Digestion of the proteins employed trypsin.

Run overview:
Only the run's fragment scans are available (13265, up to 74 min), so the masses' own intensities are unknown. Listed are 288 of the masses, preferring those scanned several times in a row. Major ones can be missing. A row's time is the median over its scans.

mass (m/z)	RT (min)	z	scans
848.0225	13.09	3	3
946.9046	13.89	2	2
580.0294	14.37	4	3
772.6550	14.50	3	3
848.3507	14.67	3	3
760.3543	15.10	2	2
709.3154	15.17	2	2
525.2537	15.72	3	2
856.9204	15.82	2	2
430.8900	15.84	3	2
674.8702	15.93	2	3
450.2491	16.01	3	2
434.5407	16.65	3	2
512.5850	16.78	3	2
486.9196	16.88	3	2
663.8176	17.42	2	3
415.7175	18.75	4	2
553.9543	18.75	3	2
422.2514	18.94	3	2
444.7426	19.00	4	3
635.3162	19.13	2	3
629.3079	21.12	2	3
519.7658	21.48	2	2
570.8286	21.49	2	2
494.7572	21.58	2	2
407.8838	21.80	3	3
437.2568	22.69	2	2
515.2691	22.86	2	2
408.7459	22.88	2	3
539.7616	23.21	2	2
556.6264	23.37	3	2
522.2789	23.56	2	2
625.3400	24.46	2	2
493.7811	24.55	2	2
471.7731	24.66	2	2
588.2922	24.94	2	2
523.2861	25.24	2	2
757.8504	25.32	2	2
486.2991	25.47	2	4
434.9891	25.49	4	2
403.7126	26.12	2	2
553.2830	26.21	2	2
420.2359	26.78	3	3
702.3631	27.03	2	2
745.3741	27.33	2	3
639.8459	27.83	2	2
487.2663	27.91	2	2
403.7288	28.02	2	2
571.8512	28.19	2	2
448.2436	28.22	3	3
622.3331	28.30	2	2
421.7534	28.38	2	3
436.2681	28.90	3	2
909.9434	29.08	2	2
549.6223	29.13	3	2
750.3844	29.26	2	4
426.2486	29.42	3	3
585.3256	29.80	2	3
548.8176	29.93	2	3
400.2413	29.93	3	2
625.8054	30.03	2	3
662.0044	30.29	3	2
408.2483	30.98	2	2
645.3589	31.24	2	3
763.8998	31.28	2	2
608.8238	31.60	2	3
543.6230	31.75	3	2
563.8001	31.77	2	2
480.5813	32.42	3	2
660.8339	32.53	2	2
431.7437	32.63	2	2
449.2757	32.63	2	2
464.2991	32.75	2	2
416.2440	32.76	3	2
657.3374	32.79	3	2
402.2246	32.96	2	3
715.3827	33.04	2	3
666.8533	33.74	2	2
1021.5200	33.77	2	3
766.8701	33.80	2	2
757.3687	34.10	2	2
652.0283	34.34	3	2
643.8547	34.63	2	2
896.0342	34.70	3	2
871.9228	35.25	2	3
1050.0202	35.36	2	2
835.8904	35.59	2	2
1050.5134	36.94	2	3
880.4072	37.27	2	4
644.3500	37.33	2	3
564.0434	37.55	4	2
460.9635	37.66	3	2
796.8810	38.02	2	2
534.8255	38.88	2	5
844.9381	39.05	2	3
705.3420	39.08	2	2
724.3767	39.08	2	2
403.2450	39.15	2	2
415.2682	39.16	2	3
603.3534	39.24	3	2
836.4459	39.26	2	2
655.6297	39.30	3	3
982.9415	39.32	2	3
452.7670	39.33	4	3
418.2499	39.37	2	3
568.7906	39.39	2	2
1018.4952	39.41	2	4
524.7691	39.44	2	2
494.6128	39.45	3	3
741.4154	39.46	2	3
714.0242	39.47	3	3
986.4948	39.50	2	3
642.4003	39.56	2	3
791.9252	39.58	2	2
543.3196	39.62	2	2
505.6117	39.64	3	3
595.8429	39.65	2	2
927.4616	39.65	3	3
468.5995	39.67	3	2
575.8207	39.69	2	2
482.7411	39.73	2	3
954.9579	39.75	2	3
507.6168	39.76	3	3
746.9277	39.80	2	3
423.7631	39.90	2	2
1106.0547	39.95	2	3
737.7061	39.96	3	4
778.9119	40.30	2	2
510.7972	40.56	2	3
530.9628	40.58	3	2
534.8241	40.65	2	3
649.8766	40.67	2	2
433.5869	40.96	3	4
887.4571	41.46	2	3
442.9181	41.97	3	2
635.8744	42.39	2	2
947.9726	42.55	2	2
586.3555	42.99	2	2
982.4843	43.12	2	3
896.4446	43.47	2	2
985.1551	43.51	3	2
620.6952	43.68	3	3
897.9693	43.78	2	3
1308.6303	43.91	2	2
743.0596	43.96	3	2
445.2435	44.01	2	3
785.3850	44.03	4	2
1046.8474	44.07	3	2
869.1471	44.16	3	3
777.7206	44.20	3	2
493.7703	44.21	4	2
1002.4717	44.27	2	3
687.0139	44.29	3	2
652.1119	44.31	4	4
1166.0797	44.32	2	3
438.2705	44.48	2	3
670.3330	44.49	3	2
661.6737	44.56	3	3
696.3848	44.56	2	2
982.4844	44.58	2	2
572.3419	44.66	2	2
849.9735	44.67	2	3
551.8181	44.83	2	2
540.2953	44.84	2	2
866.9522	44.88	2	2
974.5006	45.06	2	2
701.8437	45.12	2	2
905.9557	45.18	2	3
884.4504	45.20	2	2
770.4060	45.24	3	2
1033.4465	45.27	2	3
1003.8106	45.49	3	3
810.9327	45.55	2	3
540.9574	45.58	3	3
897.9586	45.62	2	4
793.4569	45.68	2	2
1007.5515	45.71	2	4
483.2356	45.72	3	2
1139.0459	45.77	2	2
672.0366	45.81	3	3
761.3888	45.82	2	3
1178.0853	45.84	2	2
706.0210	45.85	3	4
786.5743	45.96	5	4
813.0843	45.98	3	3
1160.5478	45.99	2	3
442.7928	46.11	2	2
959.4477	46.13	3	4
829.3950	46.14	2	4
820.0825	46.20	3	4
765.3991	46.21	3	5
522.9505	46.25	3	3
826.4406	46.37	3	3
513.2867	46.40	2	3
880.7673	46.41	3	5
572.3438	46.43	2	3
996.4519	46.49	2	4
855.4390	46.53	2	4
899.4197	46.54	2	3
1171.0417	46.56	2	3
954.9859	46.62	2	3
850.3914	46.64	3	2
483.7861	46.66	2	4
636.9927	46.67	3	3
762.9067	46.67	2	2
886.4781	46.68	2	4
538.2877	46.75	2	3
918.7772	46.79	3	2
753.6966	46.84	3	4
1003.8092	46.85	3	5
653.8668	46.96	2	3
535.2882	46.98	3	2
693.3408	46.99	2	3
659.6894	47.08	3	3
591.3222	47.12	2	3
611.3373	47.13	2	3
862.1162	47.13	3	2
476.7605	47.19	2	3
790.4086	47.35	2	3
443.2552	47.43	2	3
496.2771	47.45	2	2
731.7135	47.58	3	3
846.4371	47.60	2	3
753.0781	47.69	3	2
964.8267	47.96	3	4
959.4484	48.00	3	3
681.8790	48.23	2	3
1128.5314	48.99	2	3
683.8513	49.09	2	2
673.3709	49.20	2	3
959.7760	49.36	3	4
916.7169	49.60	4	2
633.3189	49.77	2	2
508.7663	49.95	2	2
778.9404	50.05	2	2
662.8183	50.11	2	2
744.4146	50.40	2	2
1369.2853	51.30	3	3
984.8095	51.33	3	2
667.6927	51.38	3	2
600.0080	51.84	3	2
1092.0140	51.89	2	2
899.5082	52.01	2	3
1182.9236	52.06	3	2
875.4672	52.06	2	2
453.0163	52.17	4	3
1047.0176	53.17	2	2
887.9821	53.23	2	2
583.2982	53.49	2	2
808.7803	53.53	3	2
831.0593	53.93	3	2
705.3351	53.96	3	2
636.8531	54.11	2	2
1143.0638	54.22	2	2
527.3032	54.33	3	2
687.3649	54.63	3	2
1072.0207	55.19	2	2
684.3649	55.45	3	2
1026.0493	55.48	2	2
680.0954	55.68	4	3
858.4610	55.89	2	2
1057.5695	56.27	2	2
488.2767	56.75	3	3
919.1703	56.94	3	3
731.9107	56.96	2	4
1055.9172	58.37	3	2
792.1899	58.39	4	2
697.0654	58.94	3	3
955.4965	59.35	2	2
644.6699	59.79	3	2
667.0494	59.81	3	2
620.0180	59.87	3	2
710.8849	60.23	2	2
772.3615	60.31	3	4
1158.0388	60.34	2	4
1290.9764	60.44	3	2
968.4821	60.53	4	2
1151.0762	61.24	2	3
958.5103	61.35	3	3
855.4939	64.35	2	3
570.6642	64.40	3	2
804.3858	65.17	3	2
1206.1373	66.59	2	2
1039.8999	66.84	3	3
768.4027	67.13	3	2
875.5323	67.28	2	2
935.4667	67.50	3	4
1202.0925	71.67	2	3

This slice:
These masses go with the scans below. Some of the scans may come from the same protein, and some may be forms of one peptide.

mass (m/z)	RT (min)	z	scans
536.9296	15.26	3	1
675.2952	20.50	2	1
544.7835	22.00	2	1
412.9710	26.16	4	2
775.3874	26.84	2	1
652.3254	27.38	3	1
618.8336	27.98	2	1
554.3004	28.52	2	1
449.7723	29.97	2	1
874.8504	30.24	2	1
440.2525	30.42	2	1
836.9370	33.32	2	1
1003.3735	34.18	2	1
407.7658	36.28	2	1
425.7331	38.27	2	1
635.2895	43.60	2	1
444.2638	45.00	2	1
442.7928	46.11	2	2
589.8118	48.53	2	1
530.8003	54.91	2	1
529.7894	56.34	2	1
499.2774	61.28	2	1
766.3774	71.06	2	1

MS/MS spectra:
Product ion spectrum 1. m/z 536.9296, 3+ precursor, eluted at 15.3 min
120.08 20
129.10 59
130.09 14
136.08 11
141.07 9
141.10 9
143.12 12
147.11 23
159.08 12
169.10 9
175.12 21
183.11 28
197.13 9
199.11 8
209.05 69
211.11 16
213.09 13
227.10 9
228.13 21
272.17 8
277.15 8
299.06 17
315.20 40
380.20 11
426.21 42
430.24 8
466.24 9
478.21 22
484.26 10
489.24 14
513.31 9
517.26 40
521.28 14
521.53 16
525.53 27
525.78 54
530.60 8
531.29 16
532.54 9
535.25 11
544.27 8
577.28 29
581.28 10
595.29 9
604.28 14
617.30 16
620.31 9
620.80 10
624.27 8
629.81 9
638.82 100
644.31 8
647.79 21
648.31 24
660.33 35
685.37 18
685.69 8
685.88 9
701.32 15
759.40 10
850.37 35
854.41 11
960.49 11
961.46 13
Labelled peaks:
129.10 → y1-H2O
130.09 → y1-NH3
147.11 → y1
199.11 → b2-NH3
380.20 → b7 2+
478.21 → y4
660.33 → y6-H2O
759.40 → b7
850.37 → y8
First choice: KSNTIQSDGISDSEK
Assignment confidence: outside chance, 25%

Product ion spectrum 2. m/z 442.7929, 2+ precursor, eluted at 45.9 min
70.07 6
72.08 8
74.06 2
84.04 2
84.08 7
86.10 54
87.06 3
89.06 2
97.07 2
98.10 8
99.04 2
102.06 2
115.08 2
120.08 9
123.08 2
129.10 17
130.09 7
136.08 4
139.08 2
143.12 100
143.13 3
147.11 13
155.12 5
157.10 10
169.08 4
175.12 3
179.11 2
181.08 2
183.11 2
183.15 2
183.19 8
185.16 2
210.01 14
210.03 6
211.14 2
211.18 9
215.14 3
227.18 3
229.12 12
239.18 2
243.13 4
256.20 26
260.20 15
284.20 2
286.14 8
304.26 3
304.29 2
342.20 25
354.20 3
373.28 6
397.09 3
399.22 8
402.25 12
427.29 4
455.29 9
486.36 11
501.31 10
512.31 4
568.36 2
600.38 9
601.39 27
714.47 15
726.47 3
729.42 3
Labelled peaks:
72.08 → imm(V)
84.08 → imm(K-NH3)
86.10 → imm(L/I)
129.10 → y1-H2O
130.09 → y1-NH3
147.11 → y1
229.12 → b2
260.20 → y2
284.20 → int(IVA)
373.28 → y3
399.22 → b4
486.36 → y4
512.31 → b5
First choice: DIVALLLK
Assignment confidence: probable, 85%

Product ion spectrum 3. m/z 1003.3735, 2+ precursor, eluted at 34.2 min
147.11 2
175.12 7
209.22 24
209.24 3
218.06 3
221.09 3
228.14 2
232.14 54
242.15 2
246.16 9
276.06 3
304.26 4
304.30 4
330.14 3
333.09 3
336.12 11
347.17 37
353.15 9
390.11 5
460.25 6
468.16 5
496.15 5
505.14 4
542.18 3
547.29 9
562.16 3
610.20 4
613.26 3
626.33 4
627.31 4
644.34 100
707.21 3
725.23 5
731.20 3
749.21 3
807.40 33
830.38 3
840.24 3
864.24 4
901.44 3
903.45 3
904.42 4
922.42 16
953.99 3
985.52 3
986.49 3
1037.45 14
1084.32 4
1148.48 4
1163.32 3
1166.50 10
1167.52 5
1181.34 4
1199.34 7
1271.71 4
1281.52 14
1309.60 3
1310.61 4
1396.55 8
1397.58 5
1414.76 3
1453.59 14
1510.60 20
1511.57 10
Labelled peaks:
175.12 → y1
221.09 → b2
232.14 → y2
333.09 → int(GDC(cam))
336.12 → b3
390.11 → int(GDC(cam)G)
468.16 → a4
496.15 → b4
610.20 → b6
626.33 → y6-NH3
707.21 → b7-H2O
725.23 → b7
840.24 → b8
903.45 → y8-H2O
904.42 → y8-NH3
1084.32 → b10
1148.48 → y10-NH3
1181.34 → b11-H2O
1199.34 → b11
First choice: YGDC(cam)GGDDEDDYPSLNGR with an M+1 precursor
Assignment confidence: probable, 85%

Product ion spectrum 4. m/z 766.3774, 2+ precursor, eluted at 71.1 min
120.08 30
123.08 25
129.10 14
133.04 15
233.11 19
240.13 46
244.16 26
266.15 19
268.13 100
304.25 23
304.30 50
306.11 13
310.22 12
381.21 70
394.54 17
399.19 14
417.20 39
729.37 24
Labelled peaks:
129.10 → y1-H2O
399.19 → b4
729.37 → y6
First choice: DPSVLYQYQPHGK
Assignment confidence: uncertain, 60%

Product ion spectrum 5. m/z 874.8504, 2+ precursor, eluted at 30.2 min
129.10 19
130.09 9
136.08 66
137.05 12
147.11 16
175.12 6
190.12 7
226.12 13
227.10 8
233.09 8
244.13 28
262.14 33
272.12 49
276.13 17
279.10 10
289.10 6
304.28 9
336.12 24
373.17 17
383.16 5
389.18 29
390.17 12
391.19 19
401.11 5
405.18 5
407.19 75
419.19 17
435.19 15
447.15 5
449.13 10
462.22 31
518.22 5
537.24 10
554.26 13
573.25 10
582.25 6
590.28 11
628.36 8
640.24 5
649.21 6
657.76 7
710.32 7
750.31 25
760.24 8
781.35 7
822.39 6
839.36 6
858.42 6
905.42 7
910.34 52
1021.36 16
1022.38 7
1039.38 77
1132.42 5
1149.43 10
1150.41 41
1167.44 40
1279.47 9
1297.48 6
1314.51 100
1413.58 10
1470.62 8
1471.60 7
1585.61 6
Labelled peaks:
129.10 → y1-H2O
130.09 → y1-NH3
136.08 → imm(Y)
147.11 → y1
244.13 → y2-H2O
262.14 → y2
276.13 → int(FQ)
289.10 → int(C(cam)Q)
373.17 → y3-H2O
405.18 → int(FQE)
449.13 → int(C(cam)C(cam)Q)
462.22 → y4
573.25 → y5-NH3
590.28 → y5
657.76 → y10 2+
750.31 → y6
910.34 → y7
1039.38 → y8
1149.43 → y9-H2O
1150.41 → y9-NH3
1167.44 → y9
1297.48 → y10-NH3
1314.51 → y10
1413.58 → y11
First choice: YNGVFQEC(cam)C(cam)QAEDK with an M+1 precursor
Assignment confidence: probable, 90%

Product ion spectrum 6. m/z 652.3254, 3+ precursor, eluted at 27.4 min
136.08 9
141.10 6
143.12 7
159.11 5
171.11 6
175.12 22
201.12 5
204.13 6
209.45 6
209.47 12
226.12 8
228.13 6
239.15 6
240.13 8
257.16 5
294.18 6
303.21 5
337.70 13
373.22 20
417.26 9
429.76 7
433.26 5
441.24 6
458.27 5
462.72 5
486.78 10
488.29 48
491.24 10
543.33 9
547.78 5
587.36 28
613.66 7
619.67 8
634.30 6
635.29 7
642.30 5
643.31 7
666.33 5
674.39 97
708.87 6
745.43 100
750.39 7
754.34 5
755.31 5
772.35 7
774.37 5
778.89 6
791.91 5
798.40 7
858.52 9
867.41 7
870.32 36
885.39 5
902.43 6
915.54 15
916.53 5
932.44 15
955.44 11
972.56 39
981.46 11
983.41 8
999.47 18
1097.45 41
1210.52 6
Labelled peaks: no ion series assigned
First choice: none found

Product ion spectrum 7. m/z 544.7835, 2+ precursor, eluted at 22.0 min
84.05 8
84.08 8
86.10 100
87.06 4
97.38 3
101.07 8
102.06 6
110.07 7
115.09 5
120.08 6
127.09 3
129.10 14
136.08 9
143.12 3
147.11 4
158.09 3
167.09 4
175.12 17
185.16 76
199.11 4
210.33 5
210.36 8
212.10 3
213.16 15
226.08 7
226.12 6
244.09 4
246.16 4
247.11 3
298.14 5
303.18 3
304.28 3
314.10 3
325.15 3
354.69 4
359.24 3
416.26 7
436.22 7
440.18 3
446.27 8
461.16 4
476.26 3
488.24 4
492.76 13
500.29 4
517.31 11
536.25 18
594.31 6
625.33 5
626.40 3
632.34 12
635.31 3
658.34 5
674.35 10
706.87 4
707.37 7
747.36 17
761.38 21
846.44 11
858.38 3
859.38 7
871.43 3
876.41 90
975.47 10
Labelled peaks:
84.05 → imm(E-H2O)
86.10 → imm(L/I)
101.07 → imm(Q)
102.06 → imm(E)
158.09 → y1-NH3
175.12 → y1
185.16 → a2
213.16 → b2
303.18 → y2
488.24 → y8 2+
674.35 → y5
761.38 → y6
858.38 → y7-H2O
859.38 → y7-NH3
876.41 → y7
975.47 → y8
First choice: LVDSLEEQR
Assignment confidence: secure, 99%

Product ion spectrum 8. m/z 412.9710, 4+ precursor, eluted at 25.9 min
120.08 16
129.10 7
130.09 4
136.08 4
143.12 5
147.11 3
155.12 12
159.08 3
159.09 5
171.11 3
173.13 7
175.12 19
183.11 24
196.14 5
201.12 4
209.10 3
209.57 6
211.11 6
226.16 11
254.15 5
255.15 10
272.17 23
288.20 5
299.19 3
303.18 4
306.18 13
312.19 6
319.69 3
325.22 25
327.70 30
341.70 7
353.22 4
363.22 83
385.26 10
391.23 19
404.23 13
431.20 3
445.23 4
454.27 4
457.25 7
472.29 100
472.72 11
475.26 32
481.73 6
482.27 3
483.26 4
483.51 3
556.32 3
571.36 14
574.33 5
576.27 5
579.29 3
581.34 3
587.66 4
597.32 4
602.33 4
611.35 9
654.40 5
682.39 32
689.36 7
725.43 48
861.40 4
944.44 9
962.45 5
Labelled peaks: no ion series assigned
First choice: no peptide assigned

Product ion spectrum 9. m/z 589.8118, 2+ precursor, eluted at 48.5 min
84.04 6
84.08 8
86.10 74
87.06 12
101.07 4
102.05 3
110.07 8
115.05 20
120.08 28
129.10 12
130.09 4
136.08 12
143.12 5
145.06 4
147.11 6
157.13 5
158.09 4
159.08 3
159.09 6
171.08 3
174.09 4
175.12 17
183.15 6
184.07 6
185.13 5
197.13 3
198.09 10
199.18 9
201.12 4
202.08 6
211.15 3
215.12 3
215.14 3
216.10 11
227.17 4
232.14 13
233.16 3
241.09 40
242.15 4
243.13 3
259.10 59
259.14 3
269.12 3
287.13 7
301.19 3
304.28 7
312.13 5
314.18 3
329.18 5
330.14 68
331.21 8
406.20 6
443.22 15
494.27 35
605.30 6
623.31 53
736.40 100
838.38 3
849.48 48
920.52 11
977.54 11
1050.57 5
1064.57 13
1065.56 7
Labelled peaks:
84.04 → imm(Q-NH3)
86.10 → imm(L/I)
87.06 → a2
101.07 → imm(Q)
110.07 → imm(H)
115.05 → b2
145.06 → int(GS)
158.09 → y1-NH3
174.09 → a3
175.12 → y1
184.07 → b3-H2O
198.09 → int(SQ-H2O)
201.12 → int(LS)
202.08 → b3
216.10 → int(SQ)
242.15 → int(QL)
312.13 → b4-H2O
329.18 → int(SQL)
330.14 → b4
443.22 → b5
736.40 → y6
849.48 → y7
977.54 → y8
1064.57 → y9
First choice: GGSQLSHHSLR
Assignment confidence: favoured, 80%

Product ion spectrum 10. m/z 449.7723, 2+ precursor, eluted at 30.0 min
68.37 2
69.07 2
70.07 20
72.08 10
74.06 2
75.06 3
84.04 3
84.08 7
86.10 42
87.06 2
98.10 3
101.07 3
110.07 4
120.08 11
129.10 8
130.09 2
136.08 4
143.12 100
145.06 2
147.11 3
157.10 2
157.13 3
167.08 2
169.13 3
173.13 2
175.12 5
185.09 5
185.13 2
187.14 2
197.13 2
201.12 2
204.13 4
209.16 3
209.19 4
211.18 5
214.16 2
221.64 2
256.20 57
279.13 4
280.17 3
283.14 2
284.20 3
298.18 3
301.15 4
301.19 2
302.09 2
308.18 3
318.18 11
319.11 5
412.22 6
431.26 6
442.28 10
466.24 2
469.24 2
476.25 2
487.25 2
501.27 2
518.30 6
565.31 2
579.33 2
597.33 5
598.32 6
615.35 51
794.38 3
Labelled peaks:
70.07 → imm(P)
72.08 → imm(V)
84.08 → imm(K-NH3)
86.10 → imm(L/I)
129.10 → y1-H2O
130.09 → y1-NH3
143.12 → a2
147.11 → y1
157.10 → int(VG)
167.08 → int(SP-H2O)
169.13 → int(PV-CO)
185.09 → int(SP)
197.13 → int(PV)
201.12 → y2-NH3
256.20 → a3
280.17 → int(ISP-H2O)
284.20 → b3
298.18 → int(ISP)
308.18 → y7 2+
431.26 → y5
597.33 → y7-H2O
598.32 → y7-NH3
615.35 → y7
First choice: GIISPVGGAK
Assignment confidence: uncertain, 50%
Other contenders: GIIPSVGGAK (outside chance, 15%)

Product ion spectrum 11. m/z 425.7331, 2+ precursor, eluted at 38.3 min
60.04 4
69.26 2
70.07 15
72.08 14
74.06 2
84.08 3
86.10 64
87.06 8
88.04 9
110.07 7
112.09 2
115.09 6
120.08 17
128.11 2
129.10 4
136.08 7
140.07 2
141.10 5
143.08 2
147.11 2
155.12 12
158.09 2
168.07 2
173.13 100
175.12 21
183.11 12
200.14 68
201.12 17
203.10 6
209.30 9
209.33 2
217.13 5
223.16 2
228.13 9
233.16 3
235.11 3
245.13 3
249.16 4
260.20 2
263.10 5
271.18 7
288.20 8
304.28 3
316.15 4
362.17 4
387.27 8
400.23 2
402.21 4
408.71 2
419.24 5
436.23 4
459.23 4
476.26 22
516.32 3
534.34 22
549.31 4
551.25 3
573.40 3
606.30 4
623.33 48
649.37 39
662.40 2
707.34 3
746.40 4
Labelled peaks:
70.07 → imm(P)
86.10 → imm(L/I)
87.06 → a1
112.09 → imm(R-NH3)
120.08 → imm(F)
158.09 → y1-NH3
175.12 → y1
200.14 → a2
217.13 → int(PF-CO)
228.13 → b2
245.13 → int(PF)
402.21 → y3-NH3
419.24 → y3
459.23 → y4-NH3
476.26 → y4
606.30 → y5-NH3
623.33 → y5
First choice: NIFGPFR
Assignment confidence: uncertain, 55%
Likely co-fragmented peptide: SLDFVLR/2 at m/z 425.25, with b2 201.12, y2 288.20, b3 316.15, y3 387.27, y4 534.34, y5 649.37

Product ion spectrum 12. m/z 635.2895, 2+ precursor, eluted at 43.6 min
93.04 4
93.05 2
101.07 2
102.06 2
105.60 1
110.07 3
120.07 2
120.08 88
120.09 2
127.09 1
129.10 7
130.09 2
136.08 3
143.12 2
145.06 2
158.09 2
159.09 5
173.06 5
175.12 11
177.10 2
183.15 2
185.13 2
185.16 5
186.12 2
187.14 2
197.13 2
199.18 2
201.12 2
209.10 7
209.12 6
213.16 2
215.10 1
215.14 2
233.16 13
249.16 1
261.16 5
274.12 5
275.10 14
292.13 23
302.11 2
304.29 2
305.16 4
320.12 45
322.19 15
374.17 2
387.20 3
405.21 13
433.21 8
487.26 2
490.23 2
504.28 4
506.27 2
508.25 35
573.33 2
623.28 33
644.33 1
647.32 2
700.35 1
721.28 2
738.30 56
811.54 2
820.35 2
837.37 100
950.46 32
Labelled peaks: no ion series assigned
First choice: unknown

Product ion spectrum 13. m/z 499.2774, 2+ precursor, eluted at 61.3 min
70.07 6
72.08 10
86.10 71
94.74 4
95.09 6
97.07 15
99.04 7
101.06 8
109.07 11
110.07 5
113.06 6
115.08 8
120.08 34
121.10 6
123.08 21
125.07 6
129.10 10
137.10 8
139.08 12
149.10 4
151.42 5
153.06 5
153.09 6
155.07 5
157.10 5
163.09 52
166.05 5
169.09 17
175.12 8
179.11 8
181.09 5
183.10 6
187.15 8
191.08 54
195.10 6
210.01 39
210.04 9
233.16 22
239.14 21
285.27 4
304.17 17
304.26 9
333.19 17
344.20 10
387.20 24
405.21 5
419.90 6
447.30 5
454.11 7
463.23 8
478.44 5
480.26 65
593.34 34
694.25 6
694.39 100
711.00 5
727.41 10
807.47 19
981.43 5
Labelled peaks:
86.10 → imm(L/I)
120.08 → imm(F)
175.12 → y1
304.17 → y2
387.20 → y3-H2O
405.21 → y3
593.34 → b5
694.39 → b6
First choice: KLFGFTER
Assignment confidence: outside chance, 35%

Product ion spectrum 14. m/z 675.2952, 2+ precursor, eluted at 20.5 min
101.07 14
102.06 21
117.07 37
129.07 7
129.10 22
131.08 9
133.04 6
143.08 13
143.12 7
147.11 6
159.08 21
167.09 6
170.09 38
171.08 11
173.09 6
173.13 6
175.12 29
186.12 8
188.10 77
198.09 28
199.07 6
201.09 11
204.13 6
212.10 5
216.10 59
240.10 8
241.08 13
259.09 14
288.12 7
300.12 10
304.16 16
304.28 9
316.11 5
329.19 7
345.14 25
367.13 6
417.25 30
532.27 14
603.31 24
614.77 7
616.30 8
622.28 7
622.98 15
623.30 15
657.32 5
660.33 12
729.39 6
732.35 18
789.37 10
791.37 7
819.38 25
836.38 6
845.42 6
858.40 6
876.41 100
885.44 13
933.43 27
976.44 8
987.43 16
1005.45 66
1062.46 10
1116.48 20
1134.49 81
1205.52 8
Labelled peaks:
101.07 → imm(Q)
102.06 → imm(E)
175.12 → y1
188.10 → a2
198.09 → b2-H2O
199.07 → b2-NH3
216.10 → b2
241.08 → int(EE-H2O)
259.09 → int(EE)
345.14 → b3
858.40 → y7-H2O
876.41 → y7
987.43 → y8-H2O
1005.45 → y8
1116.48 → y9-H2O
1134.49 → y9
First choice: NTEENDSEKQR
Assignment confidence: probable, 85%

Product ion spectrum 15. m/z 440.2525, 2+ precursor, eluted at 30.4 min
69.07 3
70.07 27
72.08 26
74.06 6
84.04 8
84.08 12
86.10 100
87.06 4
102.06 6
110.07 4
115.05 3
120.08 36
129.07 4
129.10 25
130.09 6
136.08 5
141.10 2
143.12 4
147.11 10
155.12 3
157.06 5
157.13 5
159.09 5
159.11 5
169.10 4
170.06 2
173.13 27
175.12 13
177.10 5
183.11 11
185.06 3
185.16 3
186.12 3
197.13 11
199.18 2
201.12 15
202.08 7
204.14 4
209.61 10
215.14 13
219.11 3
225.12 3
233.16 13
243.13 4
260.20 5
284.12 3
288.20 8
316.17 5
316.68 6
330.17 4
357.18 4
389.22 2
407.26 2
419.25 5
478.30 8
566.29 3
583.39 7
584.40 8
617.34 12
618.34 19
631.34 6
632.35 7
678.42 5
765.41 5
Labelled peaks:
84.08 → imm(K-NH3)
86.10 → imm(L/I)
87.06 → imm(N)
120.08 → imm(F)
129.10 → y1-H2O
130.09 → y1-NH3
147.11 → y1
185.06 → b2-NH3
202.08 → b2
260.20 → y2
407.26 → y3
478.30 → y4
678.42 → y6
First choice: SNSLAFIK
Assignment confidence: favoured, 80%

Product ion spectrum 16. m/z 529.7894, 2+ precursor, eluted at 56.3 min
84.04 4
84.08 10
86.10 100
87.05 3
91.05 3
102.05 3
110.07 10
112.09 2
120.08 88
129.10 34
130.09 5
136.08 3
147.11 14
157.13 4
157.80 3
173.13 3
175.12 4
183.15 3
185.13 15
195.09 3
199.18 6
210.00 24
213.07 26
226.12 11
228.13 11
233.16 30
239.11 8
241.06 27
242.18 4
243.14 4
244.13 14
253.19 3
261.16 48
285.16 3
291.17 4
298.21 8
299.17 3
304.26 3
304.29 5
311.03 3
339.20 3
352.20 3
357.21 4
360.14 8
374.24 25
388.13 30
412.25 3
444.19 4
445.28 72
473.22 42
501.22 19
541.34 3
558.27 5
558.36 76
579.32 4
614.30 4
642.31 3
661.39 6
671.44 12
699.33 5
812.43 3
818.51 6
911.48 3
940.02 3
Labelled peaks:
84.04 → imm(E-H2O)
84.08 → imm(K-NH3)
86.10 → imm(L/I)
87.05 → imm(N)
102.05 → imm(E)
129.10 → y1-H2O
130.09 → y1-NH3
147.11 → y1
242.18 → y2-H2O
299.17 → int(LAN)
357.21 → y3-NH3
374.24 → y3
412.25 → int(LANL)
445.28 → y4
473.22 → a4
501.22 → b4
541.34 → y5-NH3
558.36 → y5
614.30 → b5
First choice: LEEELANLK
Assignment confidence: uncertain, 45%

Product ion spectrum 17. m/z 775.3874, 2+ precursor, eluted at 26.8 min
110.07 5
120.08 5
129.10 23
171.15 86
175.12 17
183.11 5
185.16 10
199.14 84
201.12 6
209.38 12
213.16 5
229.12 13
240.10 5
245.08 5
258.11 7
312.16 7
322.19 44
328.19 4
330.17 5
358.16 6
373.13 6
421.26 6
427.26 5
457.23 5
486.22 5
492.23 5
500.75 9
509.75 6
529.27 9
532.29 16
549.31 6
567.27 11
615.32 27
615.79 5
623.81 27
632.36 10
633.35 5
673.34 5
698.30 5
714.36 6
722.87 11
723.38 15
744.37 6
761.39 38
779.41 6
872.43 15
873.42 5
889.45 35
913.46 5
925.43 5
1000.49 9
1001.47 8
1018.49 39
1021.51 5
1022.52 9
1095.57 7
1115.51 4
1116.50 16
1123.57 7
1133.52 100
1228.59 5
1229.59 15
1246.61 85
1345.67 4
Labelled peaks:
120.08 → imm(F)
175.12 → y1
322.19 → y2
492.23 → b9-H2O 2+
532.29 → y4-NH3
549.31 → y4
1001.47 → b9
1115.51 → b10
1228.59 → b11
First choice: KVNNADDFPNLFR
Assignment confidence: outside chance, 30%

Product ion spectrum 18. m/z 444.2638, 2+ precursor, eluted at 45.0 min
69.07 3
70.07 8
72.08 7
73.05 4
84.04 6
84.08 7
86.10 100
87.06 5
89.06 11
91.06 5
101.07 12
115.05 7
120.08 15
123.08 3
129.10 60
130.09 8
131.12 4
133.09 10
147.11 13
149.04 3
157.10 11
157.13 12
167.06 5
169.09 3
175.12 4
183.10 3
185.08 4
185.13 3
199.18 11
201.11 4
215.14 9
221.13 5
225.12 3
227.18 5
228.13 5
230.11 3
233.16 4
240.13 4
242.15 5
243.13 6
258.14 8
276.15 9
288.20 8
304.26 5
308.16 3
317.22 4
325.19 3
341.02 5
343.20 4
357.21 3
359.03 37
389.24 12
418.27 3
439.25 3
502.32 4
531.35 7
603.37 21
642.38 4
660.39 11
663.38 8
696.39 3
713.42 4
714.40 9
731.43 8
Labelled peaks:
84.04 → imm(E-H2O)
84.08 → imm(K-NH3)
86.10 → imm(L/I)
87.06 → imm(N)
129.10 → y1-H2O
130.09 → y1-NH3
147.11 → y1
228.13 → b2
317.22 → y3
531.35 → y5
642.38 → y6-H2O
660.39 → y6
First choice: INELTGIK
Assignment confidence: favoured, 75%
Other contenders: GNLTLLEK (outside chance, 10%)

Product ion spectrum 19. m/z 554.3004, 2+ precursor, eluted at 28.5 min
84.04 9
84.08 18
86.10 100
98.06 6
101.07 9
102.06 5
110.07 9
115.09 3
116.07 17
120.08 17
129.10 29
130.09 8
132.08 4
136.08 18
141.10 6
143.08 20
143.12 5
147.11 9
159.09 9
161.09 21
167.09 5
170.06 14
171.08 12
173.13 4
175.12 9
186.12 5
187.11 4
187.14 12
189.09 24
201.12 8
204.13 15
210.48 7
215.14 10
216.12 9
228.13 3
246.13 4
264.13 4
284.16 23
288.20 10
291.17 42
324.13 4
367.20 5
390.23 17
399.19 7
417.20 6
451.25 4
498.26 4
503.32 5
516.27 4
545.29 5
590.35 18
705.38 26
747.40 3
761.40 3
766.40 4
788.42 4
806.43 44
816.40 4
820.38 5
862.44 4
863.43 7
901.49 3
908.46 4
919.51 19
Labelled peaks:
84.08 → imm(K-NH3)
86.10 → imm(L/I)
175.12 → y1
288.20 → y2
503.32 → y4
545.29 → prec-H2O 2+
590.35 → y5
820.38 → b8
908.46 → y8
First choice: KAC(cam)SASSKIR
Assignment confidence: uncertain, 50%
Other contenders: AALM(ox)DSLSRK (outside chance, 10%)

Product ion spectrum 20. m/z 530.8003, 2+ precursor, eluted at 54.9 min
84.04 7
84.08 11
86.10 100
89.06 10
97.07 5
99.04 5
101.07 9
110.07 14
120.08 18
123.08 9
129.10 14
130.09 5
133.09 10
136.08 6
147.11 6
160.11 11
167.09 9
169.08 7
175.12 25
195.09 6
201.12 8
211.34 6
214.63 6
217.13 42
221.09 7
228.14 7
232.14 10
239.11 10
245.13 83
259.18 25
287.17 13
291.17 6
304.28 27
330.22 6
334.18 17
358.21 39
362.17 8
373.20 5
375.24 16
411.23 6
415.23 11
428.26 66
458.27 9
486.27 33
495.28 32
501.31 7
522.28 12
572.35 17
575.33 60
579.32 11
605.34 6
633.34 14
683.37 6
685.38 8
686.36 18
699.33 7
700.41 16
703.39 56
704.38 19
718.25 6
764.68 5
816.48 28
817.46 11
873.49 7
Labelled peaks: no ion series assigned
First choice: not identified

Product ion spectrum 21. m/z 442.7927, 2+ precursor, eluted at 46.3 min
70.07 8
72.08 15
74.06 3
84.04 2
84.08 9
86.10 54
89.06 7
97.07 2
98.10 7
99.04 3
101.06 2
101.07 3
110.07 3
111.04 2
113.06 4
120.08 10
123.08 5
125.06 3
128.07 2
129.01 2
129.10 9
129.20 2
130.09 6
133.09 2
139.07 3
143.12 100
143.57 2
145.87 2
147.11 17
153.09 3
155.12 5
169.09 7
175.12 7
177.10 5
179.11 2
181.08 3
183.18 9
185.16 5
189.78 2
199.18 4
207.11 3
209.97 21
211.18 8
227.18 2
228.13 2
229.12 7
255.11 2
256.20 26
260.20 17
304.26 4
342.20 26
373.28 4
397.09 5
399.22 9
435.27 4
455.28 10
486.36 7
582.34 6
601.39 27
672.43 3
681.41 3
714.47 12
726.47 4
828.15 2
Same precursor as scan 2 and at about the same time. Recurring here: scan 2's b2, b4, y1, y2, y3 and y4.
Labelled peaks:
72.08 → imm(V)
84.08 → imm(K-NH3)
86.10 → imm(L/I)
129.10 → y1-H2O
130.09 → y1-NH3
147.11 → y1
229.12 → b2
260.20 → y2
373.28 → y3
399.22 → b4
486.36 → y4
First choice: DIVALLLK
Assignment confidence: probable, 85%

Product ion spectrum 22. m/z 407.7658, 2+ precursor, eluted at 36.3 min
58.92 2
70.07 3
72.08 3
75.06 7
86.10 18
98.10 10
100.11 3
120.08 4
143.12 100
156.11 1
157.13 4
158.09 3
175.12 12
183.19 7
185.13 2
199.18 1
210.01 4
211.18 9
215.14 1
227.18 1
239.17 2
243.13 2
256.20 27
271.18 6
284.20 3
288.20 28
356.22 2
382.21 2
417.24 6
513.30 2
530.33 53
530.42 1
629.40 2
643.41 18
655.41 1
Labelled peaks: no ion series assigned
First choice: unassigned

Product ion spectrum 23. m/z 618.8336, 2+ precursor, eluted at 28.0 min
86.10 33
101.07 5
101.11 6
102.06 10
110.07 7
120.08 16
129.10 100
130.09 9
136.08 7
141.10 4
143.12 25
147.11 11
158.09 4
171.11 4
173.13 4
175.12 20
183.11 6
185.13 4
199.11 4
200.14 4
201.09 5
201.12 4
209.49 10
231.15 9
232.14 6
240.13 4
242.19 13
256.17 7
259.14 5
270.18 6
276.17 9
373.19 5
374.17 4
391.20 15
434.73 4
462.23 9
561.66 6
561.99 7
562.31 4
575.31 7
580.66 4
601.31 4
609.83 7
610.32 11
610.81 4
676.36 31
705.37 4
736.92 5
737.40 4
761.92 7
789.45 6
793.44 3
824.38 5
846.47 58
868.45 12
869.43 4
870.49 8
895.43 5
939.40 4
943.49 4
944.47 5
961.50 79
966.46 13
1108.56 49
Labelled peaks:
86.10 → imm(L/I)
101.07 → a2
101.11 → imm(K)
102.06 → imm(E)
120.08 → imm(F)
129.10 → y1-H2O
130.09 → y1-NH3
147.11 → y1
562.31 → y5
609.83 → prec-H2O 2+
610.32 → prec-NH3 2+
676.36 → y6
789.45 → y7
943.49 → b10-H2O
944.47 → b10-NH3
961.50 → b10
First choice: AGFTALNASKEK
Assignment confidence: uncertain, 50%

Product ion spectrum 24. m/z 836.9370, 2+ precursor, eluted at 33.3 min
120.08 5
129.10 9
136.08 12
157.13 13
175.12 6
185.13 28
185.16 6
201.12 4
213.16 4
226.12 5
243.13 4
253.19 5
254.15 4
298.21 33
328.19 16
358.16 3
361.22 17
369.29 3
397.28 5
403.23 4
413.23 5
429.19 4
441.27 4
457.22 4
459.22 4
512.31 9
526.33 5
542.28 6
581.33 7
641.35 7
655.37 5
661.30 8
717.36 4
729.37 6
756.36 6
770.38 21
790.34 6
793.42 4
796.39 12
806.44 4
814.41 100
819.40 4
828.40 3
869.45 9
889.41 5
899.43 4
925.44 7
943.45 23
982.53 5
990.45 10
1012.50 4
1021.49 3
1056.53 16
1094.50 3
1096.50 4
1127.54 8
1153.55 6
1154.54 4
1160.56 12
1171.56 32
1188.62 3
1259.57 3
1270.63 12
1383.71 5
Labelled peaks:
175.12 → y1
185.16 → a2
213.16 → b2
925.44 → b8-H2O
943.45 → b8
1056.53 → b9
First choice: VIEDRDSQLRSQAR
Assignment confidence: uncertain, 50%

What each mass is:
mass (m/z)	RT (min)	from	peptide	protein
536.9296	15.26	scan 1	KSNTIQSDGISDSEK (only a guess)	-
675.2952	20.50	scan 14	NTEENDSEKQR	-
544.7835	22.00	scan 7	LVDSLEEQR	-
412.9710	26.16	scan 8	unlabelled	-
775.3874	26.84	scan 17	KVNNADDFPNLFR (only a guess)	-
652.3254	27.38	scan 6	unlabelled	-
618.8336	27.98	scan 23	AGFTALNASKEK (uncertain)	-
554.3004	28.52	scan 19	KAC(cam)SASSKIR (uncertain)	-
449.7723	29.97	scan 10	GIISPVGGAK (only a guess)	-
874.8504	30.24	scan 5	YNGVFQEC(cam)C(cam)QAEDK with an M+1 precursor	ALB of Bos taurus, a contaminant
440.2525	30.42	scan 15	SNSLAFIK (uncertain)	-
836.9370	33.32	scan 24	VIEDRDSQLRSQAR (uncertain)	-
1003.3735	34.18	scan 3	YGDC(cam)GGDDEDDYPSLNGR with an M+1 precursor	-
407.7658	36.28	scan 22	unlabelled	-
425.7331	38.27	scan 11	NIFGPFR (uncertain)	-
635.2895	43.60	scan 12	unlabelled	-
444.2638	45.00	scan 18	INELTGIK (uncertain)	-
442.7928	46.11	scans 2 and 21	DIVALLLK	-
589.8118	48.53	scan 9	GGSQLSHHSLR (uncertain)	-
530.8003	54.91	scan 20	unlabelled	-
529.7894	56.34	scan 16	LEEELANLK (only a guess)	-
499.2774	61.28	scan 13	KLFGFTER (only a guess)	-
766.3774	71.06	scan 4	DPSVLYQYQPHGK (uncertain)	-